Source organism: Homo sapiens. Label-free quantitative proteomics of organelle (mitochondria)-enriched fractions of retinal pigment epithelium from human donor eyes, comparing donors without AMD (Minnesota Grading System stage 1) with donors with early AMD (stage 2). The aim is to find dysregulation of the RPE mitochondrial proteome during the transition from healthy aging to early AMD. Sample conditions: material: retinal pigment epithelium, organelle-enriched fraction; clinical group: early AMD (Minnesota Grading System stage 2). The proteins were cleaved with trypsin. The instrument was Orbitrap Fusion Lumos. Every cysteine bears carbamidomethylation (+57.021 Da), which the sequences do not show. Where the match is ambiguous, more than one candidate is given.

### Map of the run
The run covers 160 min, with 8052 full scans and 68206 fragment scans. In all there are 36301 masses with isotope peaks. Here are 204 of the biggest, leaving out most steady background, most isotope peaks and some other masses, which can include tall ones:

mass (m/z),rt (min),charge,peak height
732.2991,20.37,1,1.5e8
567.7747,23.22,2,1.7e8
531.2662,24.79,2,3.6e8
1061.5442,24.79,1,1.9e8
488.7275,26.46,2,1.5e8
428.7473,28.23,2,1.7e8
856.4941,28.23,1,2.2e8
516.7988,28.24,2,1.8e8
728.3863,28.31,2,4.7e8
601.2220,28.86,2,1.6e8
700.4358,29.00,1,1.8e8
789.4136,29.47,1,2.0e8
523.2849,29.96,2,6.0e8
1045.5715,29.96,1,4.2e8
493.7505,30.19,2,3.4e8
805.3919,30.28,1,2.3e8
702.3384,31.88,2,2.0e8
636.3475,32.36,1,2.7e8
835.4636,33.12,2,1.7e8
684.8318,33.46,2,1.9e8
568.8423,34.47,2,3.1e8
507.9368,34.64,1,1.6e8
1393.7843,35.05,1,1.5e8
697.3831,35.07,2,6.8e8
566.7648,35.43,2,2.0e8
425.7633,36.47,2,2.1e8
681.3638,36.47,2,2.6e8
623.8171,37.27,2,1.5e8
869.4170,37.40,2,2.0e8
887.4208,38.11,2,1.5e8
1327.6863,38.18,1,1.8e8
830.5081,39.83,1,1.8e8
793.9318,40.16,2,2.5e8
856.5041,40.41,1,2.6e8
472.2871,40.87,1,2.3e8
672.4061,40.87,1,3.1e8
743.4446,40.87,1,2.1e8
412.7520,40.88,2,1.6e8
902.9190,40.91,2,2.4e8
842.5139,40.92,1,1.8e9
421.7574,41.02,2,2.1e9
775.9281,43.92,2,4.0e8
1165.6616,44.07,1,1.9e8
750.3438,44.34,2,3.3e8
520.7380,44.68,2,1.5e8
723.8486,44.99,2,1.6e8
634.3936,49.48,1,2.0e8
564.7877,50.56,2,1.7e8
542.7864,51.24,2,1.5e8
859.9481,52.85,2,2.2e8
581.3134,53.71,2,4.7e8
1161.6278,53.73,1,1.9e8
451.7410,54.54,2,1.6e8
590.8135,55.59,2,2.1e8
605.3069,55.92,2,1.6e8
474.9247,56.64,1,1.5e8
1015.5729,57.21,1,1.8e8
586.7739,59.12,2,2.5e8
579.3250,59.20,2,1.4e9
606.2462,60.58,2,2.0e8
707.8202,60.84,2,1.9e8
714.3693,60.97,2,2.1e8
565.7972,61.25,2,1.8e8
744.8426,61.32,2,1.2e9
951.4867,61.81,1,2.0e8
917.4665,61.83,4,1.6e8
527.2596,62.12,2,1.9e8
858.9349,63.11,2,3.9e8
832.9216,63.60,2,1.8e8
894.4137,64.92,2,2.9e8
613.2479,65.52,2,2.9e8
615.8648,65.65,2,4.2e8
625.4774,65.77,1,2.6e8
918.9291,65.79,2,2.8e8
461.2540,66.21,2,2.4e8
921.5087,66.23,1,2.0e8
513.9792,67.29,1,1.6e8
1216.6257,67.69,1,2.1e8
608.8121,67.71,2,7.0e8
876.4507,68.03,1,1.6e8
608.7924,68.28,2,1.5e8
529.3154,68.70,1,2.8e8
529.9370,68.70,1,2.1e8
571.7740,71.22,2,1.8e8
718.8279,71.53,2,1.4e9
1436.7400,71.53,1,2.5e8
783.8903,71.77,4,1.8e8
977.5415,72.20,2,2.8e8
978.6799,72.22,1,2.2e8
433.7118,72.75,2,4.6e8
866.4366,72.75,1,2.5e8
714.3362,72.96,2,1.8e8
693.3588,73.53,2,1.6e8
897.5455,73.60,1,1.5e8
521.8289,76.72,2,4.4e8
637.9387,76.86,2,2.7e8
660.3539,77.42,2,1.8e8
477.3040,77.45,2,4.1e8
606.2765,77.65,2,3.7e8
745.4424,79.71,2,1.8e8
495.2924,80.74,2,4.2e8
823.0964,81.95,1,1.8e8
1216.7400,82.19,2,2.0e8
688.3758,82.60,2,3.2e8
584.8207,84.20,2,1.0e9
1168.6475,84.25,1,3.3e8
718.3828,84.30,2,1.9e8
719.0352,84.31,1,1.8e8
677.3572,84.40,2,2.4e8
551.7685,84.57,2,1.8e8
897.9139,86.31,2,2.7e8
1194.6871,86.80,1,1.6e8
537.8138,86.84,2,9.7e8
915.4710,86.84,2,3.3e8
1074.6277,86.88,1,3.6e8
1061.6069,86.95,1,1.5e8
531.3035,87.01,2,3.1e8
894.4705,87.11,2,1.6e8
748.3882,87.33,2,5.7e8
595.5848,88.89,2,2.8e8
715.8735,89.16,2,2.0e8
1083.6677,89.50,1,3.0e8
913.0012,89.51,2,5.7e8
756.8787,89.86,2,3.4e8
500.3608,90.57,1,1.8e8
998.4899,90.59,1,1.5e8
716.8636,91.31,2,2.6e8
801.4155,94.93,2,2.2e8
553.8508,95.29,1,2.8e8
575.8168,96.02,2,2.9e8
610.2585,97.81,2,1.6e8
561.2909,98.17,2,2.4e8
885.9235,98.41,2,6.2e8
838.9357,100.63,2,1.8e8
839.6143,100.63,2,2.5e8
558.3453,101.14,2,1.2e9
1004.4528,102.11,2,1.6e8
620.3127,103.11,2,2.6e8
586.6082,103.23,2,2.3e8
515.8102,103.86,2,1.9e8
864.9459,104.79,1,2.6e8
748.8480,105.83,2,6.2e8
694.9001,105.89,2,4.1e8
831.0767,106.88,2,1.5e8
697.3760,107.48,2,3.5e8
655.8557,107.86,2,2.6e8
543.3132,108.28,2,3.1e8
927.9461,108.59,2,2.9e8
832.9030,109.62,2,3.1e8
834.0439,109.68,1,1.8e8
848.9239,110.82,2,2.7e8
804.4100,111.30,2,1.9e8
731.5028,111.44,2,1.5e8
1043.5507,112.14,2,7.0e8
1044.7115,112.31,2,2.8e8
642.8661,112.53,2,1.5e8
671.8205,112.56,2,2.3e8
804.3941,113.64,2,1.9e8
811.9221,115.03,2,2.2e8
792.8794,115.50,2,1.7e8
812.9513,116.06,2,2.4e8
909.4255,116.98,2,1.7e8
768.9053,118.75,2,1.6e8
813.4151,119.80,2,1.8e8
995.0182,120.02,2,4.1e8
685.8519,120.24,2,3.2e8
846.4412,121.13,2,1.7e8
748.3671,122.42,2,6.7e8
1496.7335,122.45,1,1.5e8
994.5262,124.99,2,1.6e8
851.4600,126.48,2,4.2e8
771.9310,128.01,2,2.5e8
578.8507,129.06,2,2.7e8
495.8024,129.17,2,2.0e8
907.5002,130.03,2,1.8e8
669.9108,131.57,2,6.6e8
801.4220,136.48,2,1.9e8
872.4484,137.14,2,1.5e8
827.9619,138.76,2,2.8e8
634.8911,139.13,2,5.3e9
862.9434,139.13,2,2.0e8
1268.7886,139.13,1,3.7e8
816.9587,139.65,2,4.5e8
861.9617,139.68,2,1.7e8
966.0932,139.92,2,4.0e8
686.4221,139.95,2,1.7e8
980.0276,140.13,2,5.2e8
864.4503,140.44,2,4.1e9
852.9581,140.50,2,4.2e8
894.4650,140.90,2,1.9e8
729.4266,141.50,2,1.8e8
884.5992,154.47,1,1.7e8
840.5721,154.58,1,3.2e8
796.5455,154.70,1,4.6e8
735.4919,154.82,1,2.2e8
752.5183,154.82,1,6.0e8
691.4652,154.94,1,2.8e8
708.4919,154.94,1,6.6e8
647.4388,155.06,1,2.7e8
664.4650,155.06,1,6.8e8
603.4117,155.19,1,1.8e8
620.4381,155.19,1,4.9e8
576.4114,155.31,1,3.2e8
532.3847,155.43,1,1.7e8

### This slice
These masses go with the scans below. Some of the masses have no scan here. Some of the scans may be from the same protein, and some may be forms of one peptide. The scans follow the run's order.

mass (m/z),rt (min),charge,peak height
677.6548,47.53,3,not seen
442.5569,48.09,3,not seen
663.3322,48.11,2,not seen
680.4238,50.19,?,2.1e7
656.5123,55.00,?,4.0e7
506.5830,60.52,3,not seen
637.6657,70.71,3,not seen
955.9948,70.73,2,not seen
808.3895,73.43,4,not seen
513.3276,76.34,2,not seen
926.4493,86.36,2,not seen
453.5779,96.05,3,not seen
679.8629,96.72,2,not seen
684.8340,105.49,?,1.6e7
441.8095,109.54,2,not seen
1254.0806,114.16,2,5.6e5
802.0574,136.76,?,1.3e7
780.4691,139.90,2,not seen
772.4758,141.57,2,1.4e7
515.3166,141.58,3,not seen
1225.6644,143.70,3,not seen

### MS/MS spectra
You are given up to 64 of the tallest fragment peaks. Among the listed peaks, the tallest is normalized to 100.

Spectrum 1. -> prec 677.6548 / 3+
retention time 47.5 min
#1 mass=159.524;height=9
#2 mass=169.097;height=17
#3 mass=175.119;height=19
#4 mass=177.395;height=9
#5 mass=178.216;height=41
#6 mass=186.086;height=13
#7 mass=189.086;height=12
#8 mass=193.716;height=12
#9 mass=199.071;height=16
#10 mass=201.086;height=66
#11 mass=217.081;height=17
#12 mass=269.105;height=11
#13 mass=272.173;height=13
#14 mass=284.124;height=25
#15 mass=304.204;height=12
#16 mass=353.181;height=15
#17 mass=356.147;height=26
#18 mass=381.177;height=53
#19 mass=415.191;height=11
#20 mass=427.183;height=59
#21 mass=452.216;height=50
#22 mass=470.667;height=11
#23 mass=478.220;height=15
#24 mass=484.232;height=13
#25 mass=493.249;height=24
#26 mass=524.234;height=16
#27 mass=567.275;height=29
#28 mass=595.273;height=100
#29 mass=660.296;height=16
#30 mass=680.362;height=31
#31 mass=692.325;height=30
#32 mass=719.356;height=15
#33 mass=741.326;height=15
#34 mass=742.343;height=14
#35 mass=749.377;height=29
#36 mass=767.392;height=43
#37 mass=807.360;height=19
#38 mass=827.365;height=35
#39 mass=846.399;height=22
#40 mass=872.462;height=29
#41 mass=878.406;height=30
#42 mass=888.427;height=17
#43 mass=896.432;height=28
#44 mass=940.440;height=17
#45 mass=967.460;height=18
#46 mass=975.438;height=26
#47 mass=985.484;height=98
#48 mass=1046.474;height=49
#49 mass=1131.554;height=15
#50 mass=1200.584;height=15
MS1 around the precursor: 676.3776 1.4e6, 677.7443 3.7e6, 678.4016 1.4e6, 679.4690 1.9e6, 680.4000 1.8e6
Potential peptides:
  PAPEEAPPGEAPPKEDLSEA (0.99)
From: Rod outer segment membrane protein 1 (ROM1, Q03395)
Identified fragments: 169.097 b2+, 201.086 y2-H2O+, 284.124 int PGE, 356.147 int PEE, 381.177 int PPGE, 427.183 int APEE, 452.216 int PPGEA, 484.232 y9-H2O++, 493.249 y9++, 524.234 b5+, 567.275 a6+, 595.273 b6+, 680.362 int PPKEDL, 692.325 b7+, 749.377 b15++, 846.399 b9+, 888.427 y8+, 967.460 y19++, 975.438 b10+, 985.484 y9+, 1046.474 b11+

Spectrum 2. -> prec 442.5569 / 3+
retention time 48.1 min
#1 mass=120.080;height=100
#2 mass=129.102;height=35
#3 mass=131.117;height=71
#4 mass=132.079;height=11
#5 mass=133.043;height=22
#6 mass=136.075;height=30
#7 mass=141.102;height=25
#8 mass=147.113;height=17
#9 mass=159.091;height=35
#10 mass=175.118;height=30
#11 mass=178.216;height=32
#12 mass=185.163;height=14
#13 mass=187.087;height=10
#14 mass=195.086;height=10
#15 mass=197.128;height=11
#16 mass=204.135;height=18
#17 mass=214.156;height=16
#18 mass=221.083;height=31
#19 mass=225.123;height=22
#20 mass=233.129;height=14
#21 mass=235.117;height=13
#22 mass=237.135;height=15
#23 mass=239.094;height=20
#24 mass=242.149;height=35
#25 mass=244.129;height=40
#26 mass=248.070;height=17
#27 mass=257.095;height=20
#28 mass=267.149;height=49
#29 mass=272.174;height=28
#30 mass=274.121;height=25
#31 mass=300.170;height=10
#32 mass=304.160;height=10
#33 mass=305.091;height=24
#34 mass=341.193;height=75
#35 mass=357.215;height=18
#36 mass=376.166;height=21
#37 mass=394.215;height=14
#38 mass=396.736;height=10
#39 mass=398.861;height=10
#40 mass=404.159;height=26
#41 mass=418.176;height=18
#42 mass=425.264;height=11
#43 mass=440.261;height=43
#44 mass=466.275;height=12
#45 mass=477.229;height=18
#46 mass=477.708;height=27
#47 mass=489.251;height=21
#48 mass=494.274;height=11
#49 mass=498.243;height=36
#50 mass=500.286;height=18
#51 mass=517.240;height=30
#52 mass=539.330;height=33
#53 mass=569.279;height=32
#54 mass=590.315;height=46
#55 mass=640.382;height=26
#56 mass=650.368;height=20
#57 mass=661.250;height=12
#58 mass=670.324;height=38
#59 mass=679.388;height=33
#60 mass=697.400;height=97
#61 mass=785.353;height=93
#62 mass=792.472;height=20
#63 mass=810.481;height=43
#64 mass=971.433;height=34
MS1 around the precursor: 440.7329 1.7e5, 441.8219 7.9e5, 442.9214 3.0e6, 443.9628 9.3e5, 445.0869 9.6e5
Potential peptides:
  LQLWDTAGHER (0.99)
From: Ras-related protein Rab-42 (RAB42, Q8N4Z0)
Identified fragments: 159.091 W immonium, 175.118 y1+, 214.156 a2+, 225.123 b2-NH3+, 242.149 b2+, 304.160 y2+, 477.708 y8-NH3++, 498.243 y4+, 569.279 y5+, 670.324 y6+, 785.353 y7+, 971.433 y8+
Probably mixed in: LCSGVLGTVVHGK [z=3] - 147.113 y1+, 204.135 y2+, 274.121 b2+, 341.193 y3+, 418.176 b4+, 440.261 y4+, 517.240 b5+, 539.330 y5+, 697.400 y7+, 810.481 y8+

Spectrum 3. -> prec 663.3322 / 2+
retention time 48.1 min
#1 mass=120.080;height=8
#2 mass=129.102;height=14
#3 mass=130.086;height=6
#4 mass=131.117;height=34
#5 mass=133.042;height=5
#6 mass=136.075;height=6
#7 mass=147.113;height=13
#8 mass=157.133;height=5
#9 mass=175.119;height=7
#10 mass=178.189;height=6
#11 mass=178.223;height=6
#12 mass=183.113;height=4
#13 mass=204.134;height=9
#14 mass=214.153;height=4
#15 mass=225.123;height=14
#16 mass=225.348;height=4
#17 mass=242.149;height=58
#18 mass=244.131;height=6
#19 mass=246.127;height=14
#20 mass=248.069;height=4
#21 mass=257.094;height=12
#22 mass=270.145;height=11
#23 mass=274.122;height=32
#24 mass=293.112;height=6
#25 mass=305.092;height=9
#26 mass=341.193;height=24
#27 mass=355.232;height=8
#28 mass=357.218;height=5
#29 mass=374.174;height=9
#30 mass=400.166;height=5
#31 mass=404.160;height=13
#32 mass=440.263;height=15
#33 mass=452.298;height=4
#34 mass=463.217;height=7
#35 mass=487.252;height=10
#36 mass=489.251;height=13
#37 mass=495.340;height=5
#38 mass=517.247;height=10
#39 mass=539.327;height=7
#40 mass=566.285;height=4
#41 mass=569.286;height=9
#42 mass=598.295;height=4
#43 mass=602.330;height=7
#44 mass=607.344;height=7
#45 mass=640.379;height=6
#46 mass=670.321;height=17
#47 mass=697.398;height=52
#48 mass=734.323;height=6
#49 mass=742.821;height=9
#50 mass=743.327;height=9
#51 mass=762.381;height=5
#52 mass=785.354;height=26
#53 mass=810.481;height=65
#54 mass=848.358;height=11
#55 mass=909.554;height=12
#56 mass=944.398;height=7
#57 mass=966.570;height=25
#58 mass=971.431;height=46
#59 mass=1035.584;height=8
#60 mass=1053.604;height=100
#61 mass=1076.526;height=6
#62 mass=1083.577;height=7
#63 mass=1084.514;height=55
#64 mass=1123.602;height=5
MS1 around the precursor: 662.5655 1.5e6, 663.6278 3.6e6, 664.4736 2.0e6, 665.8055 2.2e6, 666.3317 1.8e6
The same neutral mass as scan 2, in a different charge state and at about the same time. Shared peaks include that scan's b2+, y1+, y5+, y6+, y7+ and y8+.
Potential peptides:
  LQLWDTAGHER (0.99)
From: Ras-related protein Rab-42 (RAB42, Q8N4Z0)
Identified fragments: 175.119 y1+, 214.153 a2+, 225.123 b2-NH3+, 242.149 b2+, 355.232 b3+, 569.286 y5+, 670.321 y6+, 785.354 y7+, 971.431 y8+, 1084.514 y9+
Probably mixed in: LCSGVLGTVVHGK [z=2] - 147.113 y1+, 204.134 y2+, 274.122 b2+, 341.193 y3+, 440.263 y4+, 517.247 b5+, 539.327 y5+, 640.379 y6+, 697.398 y7+, 810.481 y8+, 909.554 y9+, 966.570 y10+, 1053.604 y11+

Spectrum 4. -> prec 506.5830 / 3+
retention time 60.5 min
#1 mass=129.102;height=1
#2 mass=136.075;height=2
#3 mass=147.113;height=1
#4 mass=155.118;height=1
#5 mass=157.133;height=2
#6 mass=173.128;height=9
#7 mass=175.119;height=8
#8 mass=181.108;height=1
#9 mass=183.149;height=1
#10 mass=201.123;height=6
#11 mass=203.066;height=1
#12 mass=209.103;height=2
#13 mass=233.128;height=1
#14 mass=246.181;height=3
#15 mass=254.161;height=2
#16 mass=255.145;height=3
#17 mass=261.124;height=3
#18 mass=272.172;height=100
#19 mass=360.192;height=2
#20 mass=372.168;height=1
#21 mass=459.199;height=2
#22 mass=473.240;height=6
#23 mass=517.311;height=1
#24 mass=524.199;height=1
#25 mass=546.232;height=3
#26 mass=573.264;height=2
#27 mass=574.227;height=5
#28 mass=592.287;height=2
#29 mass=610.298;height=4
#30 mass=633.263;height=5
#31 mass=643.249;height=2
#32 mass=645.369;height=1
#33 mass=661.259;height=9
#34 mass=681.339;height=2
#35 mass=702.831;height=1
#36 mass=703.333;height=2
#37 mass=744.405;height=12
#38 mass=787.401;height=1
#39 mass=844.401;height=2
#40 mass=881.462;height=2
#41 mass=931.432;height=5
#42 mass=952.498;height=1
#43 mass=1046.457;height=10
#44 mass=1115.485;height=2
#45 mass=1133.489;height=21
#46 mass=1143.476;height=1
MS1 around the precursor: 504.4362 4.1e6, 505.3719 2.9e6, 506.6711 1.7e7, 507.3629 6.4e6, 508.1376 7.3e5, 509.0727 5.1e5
Potential peptides:
  LSDSYAHPLFDPR (0.99)
From: Rod outer segment membrane protein 1 (ROM1, Q03395)
Identified fragments: 136.075 Y immonium, 173.128 a2+, 175.119 y1+, 181.108 int AH-CO, 201.123 b2+, 203.066 int SD, 209.103 int AH, 254.161 y2-H2O+, 255.145 y2-NH3+, 272.172 y2+, 372.168 int YAH, 459.199 int SYAH, 473.240 int PLFD, 702.831 y12++, 703.333 y12++ isotope, 744.405 y6+, 881.462 y7+, 952.498 y8+

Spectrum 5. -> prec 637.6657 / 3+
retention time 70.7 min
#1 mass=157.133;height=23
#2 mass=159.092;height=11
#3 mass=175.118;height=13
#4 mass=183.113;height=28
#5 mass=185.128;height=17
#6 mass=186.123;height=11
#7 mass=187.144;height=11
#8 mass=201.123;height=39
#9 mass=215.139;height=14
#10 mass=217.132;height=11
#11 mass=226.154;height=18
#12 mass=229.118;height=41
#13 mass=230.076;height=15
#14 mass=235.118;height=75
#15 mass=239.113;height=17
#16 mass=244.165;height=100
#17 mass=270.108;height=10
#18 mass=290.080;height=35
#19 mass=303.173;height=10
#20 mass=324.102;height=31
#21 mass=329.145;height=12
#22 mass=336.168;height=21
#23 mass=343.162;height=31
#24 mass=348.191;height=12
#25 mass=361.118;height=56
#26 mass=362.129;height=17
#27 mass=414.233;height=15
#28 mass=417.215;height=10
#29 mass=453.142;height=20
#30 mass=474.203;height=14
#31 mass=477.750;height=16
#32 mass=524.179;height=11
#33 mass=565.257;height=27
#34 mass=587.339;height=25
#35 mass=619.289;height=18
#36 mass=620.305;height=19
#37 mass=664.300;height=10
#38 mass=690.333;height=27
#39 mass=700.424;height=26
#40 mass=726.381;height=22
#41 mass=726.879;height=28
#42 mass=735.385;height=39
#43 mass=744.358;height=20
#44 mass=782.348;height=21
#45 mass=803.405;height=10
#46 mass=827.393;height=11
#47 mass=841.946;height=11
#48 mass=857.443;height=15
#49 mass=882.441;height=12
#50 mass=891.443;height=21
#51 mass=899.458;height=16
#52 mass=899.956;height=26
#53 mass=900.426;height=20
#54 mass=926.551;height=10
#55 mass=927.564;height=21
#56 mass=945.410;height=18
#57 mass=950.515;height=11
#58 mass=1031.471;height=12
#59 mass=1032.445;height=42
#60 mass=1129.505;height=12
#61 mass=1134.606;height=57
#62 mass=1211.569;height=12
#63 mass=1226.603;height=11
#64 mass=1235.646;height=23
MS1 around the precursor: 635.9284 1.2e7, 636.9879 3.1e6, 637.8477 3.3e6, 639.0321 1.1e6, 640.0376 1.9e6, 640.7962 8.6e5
Potential peptides:
  LDNVPHTPSSYIETLPK (0.99)
From: Nucleosome assembly protein 1-like 4 (NAP1L4, Q99733)
Identified fragments: 201.123 a2+, 226.154 y2-H2O+, 229.118 b2+, 244.165 y2+, 329.145 int DNV, 336.168 int PHT, 343.162 b3+, 587.339 y5+, 700.424 y6+, 726.381 y13-H2O++, 726.879 y13-NH3++, 735.385 y13++, 841.946 y15++, 899.458 y16++, 899.956 y16++ isotope, 950.515 y8+, 1031.471 b10-NH3+, 1134.606 y10+, 1211.569 b11+, 1235.646 y11+

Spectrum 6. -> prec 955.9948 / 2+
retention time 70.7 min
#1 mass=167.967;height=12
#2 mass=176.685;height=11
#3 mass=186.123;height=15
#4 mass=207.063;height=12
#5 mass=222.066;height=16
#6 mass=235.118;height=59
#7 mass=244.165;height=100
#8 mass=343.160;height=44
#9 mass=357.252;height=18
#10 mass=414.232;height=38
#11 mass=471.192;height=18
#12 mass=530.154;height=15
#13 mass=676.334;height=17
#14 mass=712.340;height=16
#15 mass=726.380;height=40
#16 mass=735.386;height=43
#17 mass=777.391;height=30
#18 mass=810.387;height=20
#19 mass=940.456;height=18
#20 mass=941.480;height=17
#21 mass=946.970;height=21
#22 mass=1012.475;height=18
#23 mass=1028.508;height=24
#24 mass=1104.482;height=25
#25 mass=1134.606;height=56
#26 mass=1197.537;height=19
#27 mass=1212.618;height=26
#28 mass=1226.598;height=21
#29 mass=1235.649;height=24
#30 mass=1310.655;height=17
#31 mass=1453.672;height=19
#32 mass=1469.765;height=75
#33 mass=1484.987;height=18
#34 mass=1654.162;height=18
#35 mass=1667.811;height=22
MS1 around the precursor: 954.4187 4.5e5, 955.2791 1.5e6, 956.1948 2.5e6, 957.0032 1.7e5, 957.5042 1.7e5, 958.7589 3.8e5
The same neutral mass as scan 5, in a different charge state and at about the same time. Recurring here: scan 5's b3+, y2+, y10+, y11+ and y13++.
Potential peptides:
  LDNVPHTPSSYIETLPK (0.90)
From: Nucleosome assembly protein 1-like 4 (NAP1L4, Q99733)
Identified fragments: 235.118 int PH, 244.165 y2+, 343.160 b3+, 357.252 y3+, 676.334 b6+, 726.380 y13-H2O++, 735.386 y13++, 777.391 b7+, 1134.606 y10+, 1235.649 y11+, 1453.672 b13+, 1469.765 y13+, 1667.811 b15+

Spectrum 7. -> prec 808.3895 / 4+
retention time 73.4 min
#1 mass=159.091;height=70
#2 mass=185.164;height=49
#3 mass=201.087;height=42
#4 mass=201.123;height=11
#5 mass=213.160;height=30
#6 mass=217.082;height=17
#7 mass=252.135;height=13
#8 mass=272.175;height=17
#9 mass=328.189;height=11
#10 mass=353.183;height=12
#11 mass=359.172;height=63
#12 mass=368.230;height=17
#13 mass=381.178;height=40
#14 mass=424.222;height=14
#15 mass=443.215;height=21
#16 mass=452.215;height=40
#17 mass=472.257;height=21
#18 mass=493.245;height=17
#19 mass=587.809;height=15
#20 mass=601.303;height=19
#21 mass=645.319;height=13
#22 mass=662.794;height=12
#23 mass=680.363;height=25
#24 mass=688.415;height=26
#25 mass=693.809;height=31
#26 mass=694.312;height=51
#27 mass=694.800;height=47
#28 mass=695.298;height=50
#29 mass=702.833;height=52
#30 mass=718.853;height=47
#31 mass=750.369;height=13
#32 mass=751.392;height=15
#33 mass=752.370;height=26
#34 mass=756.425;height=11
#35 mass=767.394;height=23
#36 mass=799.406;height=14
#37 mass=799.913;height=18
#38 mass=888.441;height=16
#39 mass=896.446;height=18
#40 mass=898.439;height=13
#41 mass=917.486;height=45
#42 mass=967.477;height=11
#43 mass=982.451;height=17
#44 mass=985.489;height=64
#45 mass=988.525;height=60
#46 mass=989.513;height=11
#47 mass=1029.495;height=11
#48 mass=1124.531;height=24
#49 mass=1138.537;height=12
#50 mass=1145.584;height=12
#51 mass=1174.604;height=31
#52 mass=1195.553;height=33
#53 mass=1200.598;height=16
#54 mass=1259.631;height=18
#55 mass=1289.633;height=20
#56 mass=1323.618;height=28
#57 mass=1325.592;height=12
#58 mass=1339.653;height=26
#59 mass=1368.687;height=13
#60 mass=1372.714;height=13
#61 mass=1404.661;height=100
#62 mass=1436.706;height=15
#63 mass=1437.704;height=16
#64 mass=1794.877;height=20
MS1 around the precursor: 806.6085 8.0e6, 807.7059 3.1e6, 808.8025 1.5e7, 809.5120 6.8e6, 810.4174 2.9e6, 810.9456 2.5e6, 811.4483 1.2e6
Relative to scan 1, the neutral mass is about 1199.59 Da heavier. The peaks in common include scan 1's y8+, y9+ and y9++. Moved by the same mass: scan 1's b2+ to 1368.687 (b13+ here), b6+ to 1794.877 (b17+ here).
Potential peptides:
  TAWLQGGVACRPAPEEAPPGEAPPKEDLSEA (0.90)
From: Rod outer segment membrane protein 1 (ROM1, Q03395)
Identified fragments: 159.091 W immonium, 201.087 y2-H2O+, 252.135 int PPG, 359.172 b3+, 381.178 int PPGE, 452.215 int PPGEA, 472.257 b4+, 493.245 y9++, 680.363 int PPKEDL, 718.853 y14++, 888.441 y8+, 967.477 y9-H2O+, 985.489 y9+, 1200.598 b11+, 1339.653 y13+, 1368.687 b13+, 1436.706 y14+, 1437.704 y14+ isotope, 1794.877 b17+
Probably mixed in: IVDDWANDGWGLKK [z=2] - 213.160 b2+, 328.189 b3+, 443.215 b4+, 688.415 y6+, 917.486 y8+, 988.525 y9+, 1174.604 y10+, 1289.633 y11+, 1404.661 y12+

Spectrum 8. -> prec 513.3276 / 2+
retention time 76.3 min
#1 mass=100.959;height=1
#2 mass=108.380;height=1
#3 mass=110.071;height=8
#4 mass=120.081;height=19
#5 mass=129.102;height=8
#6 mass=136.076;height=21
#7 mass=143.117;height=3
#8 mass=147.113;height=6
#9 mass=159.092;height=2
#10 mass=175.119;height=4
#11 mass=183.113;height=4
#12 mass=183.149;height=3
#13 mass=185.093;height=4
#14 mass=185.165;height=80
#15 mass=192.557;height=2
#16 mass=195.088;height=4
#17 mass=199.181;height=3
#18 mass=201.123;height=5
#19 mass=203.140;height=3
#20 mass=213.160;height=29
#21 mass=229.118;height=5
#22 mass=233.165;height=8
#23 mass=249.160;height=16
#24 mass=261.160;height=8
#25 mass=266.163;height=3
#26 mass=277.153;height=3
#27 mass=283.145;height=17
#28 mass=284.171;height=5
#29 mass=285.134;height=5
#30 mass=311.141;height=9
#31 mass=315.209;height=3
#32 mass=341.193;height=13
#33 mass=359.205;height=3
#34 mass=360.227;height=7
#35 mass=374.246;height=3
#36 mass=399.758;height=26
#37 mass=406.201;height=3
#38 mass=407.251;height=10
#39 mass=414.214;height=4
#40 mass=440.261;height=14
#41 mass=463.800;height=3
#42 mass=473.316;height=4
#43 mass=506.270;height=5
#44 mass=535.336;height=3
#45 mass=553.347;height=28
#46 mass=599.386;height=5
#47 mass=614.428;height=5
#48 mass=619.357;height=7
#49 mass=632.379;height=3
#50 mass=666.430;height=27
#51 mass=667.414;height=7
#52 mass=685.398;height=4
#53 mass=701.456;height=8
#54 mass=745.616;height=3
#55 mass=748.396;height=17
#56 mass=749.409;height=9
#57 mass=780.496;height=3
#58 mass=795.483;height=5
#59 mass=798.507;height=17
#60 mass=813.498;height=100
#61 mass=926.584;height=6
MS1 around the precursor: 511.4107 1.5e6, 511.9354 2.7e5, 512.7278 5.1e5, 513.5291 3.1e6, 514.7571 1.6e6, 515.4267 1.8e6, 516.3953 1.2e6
Potential peptides:
  VIFLLVGHK (0.98)
From: Ras-related protein Rab-42 (RAB42, Q8N4Z0)
Identified fragments: 110.071 H immonium, 120.081 F immonium, 129.102 y1-H2O+, 147.113 y1+, 185.165 a2+, 195.088 int GH, 213.160 b2+, 233.165 int IF-CO, 261.160 int IF, 266.163 y2-H2O+, 284.171 y2+, 341.193 y3+, 360.227 b3+, 374.246 int IFL, 407.251 y7++, 440.261 y4+, 473.316 b4+, 553.347 y5+, 666.430 y6+, 813.498 y7+, 926.584 y8+

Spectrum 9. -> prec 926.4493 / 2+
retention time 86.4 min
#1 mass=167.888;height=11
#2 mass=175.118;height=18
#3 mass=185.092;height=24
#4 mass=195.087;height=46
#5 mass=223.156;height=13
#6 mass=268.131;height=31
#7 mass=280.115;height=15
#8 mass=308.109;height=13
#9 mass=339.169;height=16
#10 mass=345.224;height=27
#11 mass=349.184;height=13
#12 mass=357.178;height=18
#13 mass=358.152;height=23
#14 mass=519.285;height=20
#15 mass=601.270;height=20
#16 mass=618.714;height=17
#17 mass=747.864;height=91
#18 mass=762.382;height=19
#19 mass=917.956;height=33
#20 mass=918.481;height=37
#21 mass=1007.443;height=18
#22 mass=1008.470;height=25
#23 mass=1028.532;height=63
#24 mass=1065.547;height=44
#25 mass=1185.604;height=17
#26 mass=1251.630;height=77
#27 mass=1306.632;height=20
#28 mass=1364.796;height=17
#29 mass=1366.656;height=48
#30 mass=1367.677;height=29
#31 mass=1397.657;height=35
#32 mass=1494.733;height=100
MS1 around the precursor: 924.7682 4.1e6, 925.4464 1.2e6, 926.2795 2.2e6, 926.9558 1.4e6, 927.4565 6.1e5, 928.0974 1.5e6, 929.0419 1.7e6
Potential peptides:
  HGYKDWFGVQWVSSR (0.99)
From: Rod outer segment membrane protein 1 (ROM1, Q03395)
Identified fragments: 175.118 y1+, 195.087 b2+, 349.184 y3+, 358.152 b3+, 601.270 b5+, 747.864 y12++, 762.382 y6+, 918.481 y8+, 1065.547 y9+, 1251.630 y10+, 1366.656 y11+, 1494.733 y12+

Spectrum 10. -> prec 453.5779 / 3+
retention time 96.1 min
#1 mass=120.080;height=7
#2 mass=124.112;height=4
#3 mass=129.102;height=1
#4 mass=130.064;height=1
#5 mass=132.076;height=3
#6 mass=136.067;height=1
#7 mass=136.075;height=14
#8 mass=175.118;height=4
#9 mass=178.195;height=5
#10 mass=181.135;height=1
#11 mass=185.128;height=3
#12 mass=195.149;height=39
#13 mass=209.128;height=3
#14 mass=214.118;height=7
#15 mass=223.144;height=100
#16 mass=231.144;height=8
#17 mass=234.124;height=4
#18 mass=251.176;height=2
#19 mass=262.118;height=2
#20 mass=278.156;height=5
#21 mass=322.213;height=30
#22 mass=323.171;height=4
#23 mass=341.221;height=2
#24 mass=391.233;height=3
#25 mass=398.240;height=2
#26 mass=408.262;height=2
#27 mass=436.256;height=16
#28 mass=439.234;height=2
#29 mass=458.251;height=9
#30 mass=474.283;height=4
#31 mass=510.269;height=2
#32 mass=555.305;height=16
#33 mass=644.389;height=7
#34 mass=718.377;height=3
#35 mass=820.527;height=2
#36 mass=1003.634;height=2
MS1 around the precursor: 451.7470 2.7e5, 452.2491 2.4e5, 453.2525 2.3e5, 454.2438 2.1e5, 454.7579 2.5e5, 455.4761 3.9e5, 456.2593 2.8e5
Potential peptides:
  ASLNAALYPPWR (0.90)
From: Rod outer segment membrane protein 1 (ROM1, Q03395)
Identified fragments: 136.075 Y immonium, 175.118 y1+, 278.156 y4++, 439.234 b5-H2O+, 458.251 y3+, 510.269 b6-H2O+, 555.305 y4+, 718.377 y5+

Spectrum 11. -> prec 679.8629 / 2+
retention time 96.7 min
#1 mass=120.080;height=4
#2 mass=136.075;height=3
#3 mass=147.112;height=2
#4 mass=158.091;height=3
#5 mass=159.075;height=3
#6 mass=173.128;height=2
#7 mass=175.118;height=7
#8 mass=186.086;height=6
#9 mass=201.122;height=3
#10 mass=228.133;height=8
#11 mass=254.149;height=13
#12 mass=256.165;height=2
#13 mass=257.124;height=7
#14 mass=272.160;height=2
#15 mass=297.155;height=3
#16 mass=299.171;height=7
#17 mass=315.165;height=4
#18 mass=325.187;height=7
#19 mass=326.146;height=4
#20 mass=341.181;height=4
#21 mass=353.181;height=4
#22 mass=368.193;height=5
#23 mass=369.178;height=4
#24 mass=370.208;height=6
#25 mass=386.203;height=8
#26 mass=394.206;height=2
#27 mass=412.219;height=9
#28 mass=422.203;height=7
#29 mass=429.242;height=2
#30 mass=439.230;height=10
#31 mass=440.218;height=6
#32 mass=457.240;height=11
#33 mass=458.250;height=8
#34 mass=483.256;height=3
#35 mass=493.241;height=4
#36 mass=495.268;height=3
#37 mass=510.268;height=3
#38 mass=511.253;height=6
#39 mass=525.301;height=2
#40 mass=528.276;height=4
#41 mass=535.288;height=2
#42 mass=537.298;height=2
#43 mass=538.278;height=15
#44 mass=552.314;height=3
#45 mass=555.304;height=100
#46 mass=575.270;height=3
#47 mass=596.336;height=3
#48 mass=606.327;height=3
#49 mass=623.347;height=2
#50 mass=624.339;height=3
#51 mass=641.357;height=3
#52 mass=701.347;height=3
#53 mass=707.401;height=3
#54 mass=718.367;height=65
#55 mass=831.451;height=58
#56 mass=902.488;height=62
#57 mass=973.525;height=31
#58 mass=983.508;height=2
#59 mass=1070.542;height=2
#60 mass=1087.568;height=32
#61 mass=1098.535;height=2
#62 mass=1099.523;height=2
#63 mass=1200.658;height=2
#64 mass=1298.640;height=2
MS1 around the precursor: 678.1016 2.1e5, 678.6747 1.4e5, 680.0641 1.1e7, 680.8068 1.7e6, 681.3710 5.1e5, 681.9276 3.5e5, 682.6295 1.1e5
Same neutral mass as scan 10, at another charge. Recurring here: scan 10's y1+, y3+, y4+ and y5+.
Potential peptides:
  ASLNAALYPPWR (0.99)
From: Rod outer segment membrane protein 1 (ROM1, Q03395)
Identified fragments: 136.075 Y immonium, 158.091 y1-NH3+, 159.075 b2+, 173.128 int SL-CO, 175.118 y1+, 186.086 int NA, 201.122 int SL, 228.133 int LN, 254.149 b3-H2O+, 256.165 int AAL, 257.124 int NAA, 272.160 b3+, 297.155 int SLN-H2O, 299.171 int LNA, 315.165 int SLN, 368.193 b4-H2O+, 369.178 b4-NH3+, 370.208 int LNAA, 386.203 b4+, 429.242 a5+, 439.230 b5-H2O+, 440.218 b5-NH3+, 457.240 b5+, 458.250 y3+, 510.268 b6-H2O+, 511.253 b6-NH3+, 528.276 b6+, 538.278 y4-NH3+, 555.304 y4+, 623.347 b7-H2O+, 624.339 b7-NH3+, 641.357 b7+, 701.347 y5-NH3+, 718.367 y5+, 831.451 y6+, 902.488 y7+, 973.525 y8+, 1070.542 y9-NH3+, 1087.568 y9+, 1200.658 y10+

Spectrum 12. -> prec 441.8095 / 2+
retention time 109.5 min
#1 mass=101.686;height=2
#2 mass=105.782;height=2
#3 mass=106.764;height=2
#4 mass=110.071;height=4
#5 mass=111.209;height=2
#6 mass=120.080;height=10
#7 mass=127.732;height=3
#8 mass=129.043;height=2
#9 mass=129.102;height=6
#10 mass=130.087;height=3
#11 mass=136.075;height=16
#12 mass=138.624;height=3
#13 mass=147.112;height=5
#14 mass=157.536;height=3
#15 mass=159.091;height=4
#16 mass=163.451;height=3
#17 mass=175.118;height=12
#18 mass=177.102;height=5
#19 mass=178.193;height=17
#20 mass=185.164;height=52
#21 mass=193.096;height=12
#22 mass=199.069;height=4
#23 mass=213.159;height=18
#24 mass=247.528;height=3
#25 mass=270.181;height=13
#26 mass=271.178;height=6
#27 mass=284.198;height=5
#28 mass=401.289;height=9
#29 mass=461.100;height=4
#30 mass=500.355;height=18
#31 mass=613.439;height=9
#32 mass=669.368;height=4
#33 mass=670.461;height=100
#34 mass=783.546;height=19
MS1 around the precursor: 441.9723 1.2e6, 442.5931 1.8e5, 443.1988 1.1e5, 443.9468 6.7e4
Potential peptides:
  VLGLVLLR (0.99)
From: Small nuclear ribonucleoprotein-associated proteins B and B' (SNRPB, P14678) (or a close relative)
Identified fragments: 175.118 y1+, 185.164 a2+, 213.159 b2+, 270.181 b3+, 271.178 y2-NH3+, 284.198 int LGL, 401.289 y3+, 500.355 y4+, 613.439 y5+, 670.461 y6+, 783.546 y7+

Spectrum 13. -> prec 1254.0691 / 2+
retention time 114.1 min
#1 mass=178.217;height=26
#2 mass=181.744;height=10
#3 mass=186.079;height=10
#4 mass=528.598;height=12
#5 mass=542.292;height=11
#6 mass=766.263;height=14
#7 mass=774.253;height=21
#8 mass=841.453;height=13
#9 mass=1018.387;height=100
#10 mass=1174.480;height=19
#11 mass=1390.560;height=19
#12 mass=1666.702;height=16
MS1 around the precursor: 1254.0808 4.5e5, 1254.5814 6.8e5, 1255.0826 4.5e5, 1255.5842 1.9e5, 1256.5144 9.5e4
Potential peptides:
  IQSNVEGLYLTDGVPFSCCNPH (0.90)
From: Rod outer segment membrane protein 1 (ROM1, Q03395)
Identified fragments: 542.292 b5+, 766.263 int PFSCCN, 774.253 y6+, 841.453 b8+, 1018.387 y8+, 1174.480 y10+, 1390.560 y12+, 1666.702 y14+

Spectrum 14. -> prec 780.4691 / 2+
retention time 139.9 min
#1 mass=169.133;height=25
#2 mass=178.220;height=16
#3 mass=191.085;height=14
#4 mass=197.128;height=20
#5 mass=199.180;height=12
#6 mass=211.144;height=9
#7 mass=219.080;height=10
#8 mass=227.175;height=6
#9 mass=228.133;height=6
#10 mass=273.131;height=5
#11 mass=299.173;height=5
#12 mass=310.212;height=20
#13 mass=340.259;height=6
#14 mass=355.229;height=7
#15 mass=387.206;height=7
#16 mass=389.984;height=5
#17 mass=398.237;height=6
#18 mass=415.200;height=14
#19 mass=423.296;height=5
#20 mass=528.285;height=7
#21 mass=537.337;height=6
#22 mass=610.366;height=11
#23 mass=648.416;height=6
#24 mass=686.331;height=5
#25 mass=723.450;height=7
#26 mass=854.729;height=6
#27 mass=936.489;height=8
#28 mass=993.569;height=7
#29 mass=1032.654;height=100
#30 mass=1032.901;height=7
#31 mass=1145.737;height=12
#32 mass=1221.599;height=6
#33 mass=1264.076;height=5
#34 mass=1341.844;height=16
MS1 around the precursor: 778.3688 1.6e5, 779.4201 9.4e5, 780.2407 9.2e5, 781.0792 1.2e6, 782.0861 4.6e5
Potential peptides:
  M[+15.9949]APVLPLVLPLQPR (0.90)
From: Rod outer segment membrane protein 1 (ROM1, Q03395)
Identified fragments: 169.133 int PV-CO, 191.085 a2+, 197.128 int PV, 211.144 int LP, 219.080 b2+, 310.212 int PVL, 387.206 a4+, 415.200 b4+, 423.296 int VLPL, 528.285 b5+, 610.366 y5+, 723.450 y6+, 1032.654 y9+, 1145.737 y10+

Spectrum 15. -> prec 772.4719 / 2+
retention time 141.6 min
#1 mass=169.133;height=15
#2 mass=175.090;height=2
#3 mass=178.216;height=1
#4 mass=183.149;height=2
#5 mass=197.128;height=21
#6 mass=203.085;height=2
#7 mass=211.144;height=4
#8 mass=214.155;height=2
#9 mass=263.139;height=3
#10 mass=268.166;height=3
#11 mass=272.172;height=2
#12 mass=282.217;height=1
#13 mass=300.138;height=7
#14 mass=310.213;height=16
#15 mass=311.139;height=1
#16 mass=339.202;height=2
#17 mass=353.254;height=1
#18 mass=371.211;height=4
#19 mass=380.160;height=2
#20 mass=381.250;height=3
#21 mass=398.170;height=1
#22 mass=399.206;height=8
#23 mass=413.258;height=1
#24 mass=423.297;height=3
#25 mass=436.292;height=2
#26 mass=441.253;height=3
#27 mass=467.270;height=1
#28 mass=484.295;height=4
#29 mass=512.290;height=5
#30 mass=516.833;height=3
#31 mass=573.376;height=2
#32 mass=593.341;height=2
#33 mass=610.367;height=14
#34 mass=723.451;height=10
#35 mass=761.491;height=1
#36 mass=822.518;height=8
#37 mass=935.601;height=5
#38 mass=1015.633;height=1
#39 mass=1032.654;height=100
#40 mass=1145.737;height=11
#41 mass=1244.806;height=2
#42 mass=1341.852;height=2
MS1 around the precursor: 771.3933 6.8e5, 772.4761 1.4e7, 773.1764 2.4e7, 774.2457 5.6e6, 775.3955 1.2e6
Compared with scan 14, this peptide measures about 15.99 Da lighter. Shared peaks include that scan's y5+, y6+, y9+ and y10+. Shifted by that mass: that scan's b2+ to 203.085, b4+ to 399.206, b5+ to 512.290.
Potential peptides:
  MAPVLPLVLPLQPR (0.99)
From: Rod outer segment membrane protein 1 (ROM1, Q03395)
Identified fragments: 169.133 int PV-CO, 175.090 a2+, 183.149 int LP-CO, 197.128 int PV, 203.085 b2+, 211.144 int LP, 268.166 int APV, 272.172 y2+, 300.138 b3+, 310.213 int PVL, 339.202 int PLQ, 371.211 a4+, 381.250 int APVL, 399.206 b4+, 423.297 int VLPL, 484.295 a5+, 512.290 b5+, 516.833 y9++, 573.376 y10++, 593.341 y5-NH3+, 610.367 y5+, 723.451 y6+, 822.518 y7+, 935.601 y8+, 1015.633 y9-NH3+, 1032.654 y9+, 1145.737 y10+, 1244.806 y11+, 1341.852 y12+

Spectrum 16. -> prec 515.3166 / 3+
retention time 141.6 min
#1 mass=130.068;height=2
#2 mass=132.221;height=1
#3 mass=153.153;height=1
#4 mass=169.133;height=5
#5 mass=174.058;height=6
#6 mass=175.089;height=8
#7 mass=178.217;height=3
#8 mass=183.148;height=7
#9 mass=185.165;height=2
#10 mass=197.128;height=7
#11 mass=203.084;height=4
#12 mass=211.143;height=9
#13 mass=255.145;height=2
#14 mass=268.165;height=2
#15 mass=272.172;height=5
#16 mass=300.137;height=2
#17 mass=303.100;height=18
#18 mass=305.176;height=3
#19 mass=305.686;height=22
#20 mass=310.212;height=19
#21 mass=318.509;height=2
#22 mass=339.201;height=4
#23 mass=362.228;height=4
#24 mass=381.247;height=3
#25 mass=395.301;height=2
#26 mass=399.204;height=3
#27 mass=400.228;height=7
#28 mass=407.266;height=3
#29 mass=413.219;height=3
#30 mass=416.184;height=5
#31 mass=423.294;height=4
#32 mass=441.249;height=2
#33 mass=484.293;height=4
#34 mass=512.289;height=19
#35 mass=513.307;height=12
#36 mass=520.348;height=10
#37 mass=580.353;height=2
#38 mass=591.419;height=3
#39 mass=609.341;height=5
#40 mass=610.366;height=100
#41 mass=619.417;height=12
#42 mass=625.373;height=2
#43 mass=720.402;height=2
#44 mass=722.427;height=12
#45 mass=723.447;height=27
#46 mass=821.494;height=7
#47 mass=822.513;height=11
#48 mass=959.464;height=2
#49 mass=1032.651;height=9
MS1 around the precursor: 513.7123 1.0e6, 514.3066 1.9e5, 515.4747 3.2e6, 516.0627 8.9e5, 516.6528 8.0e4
The same neutral mass as scan 15, at another charge and at about the same time. Recurring here: that scan's b3+, b4+, b5+, y2+, y5+, y6+, y7+ and y9+.
Potential peptides:
  MAPVLPLVLPLQPR (0.99)
From: Rod outer segment membrane protein 1 (ROM1, Q03395)
Identified fragments: 169.133 int PV-CO, 175.089 a2+, 183.148 int LP-CO, 197.128 int PV, 203.084 b2+, 211.143 int LP, 255.145 y2-NH3+, 268.165 int APV, 272.172 y2+, 300.137 b3+, 305.686 y5++, 310.212 int PVL, 339.201 int PLQ, 362.228 y6++, 381.247 int APVL, 399.204 b4+, 400.228 y3+, 407.266 int PVLP, 423.294 int VLPL, 484.293 a5+, 512.289 b5+, 513.307 y4+, 520.348 int PVLPL, 609.341 b6+, 610.366 y5+, 619.417 int PVLPLV, 722.427 b7+, 723.447 y6+, 821.494 b8+, 822.513 y7+, 1032.651 y9+

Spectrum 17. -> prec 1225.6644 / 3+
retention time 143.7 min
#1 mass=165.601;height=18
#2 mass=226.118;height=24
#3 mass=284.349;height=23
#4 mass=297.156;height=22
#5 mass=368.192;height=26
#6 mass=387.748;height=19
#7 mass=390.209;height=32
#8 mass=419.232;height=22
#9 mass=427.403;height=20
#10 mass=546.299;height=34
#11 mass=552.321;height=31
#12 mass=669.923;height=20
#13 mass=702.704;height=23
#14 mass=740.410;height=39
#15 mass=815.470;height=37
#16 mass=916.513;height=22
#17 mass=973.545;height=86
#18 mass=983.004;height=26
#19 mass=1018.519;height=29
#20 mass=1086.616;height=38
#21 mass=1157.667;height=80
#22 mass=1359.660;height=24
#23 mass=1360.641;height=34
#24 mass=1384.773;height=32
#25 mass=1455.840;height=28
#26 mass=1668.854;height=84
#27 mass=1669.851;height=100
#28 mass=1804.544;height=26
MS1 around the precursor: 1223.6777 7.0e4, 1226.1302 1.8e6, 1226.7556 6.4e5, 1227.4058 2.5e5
Potential peptides:
  HLGTFLAPSCQFPVLPQAALAAGAVALGTGLVGVGASR (0.90)
From: Rod outer segment membrane protein 1 (ROM1, Q03395)
Identified fragments: 226.118 int PQ, 297.156 int PQA, 368.192 int PQAA, 390.209 y4+, 419.232 b8++, 546.299 y6+, 740.410 b7+, 815.470 y9+, 916.513 y10+, 973.545 y11+, 983.004 b18++, 1018.519 b19++, 1086.616 y12+, 1157.667 y13+, 1359.660 b12+, 1384.773 y16+, 1455.840 y17+, 1668.854 b15+, 1669.851 b15+ isotope

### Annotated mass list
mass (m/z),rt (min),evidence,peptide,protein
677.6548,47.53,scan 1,PAPEEAPPGEAPPKEDLSEA,ROM1
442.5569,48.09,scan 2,LQLWDTAGHER,RAB42
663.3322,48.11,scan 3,LQLWDTAGHER,RAB42
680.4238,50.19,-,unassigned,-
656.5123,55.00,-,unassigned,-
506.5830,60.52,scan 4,LSDSYAHPLFDPR,ROM1
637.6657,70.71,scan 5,LDNVPHTPSSYIETLPK,NAP1L4
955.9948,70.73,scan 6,LDNVPHTPSSYIETLPK,NAP1L4
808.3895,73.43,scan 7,TAWLQGGVACRPAPEEAPPGEAPPKEDLSEA,ROM1
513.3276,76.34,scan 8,VIFLLVGHK,RAB42
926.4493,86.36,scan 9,HGYKDWFGVQWVSSR,ROM1
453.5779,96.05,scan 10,ASLNAALYPPWR,ROM1
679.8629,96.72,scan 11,ASLNAALYPPWR,ROM1
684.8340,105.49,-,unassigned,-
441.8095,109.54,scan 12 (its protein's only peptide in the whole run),VLGLVLLR,SNRPB (or a close relative) (rests on one peptide)
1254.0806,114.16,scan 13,IQSNVEGLYLTDGVPFSCCNPH,ROM1
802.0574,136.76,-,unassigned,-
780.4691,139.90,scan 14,M[+15.9949]APVLPLVLPLQPR,ROM1
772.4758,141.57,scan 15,MAPVLPLVLPLQPR,ROM1
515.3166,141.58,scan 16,MAPVLPLVLPLQPR,ROM1
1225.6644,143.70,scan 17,HLGTFLAPSCQFPVLPQAALAAGAVALGTGLVGVGASR,ROM1

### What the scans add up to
- Scans 1, 4, 7, 9, 10, 11, 13, 14, 15, 16 and 17: 8 peptides of Rod outer segment membrane protein 1 (ROM1, Q03395). These scans cover residues 1-14, 48-97, 172-186, 199-220, 230-242 and 321-351 of its 351 residues.
- Scans 2, 3 and 8: 2 peptides of Ras-related protein Rab-42 (RAB42, Q8N4Z0). These scans cover residues 66-76 and 122-130 of its 218 residues.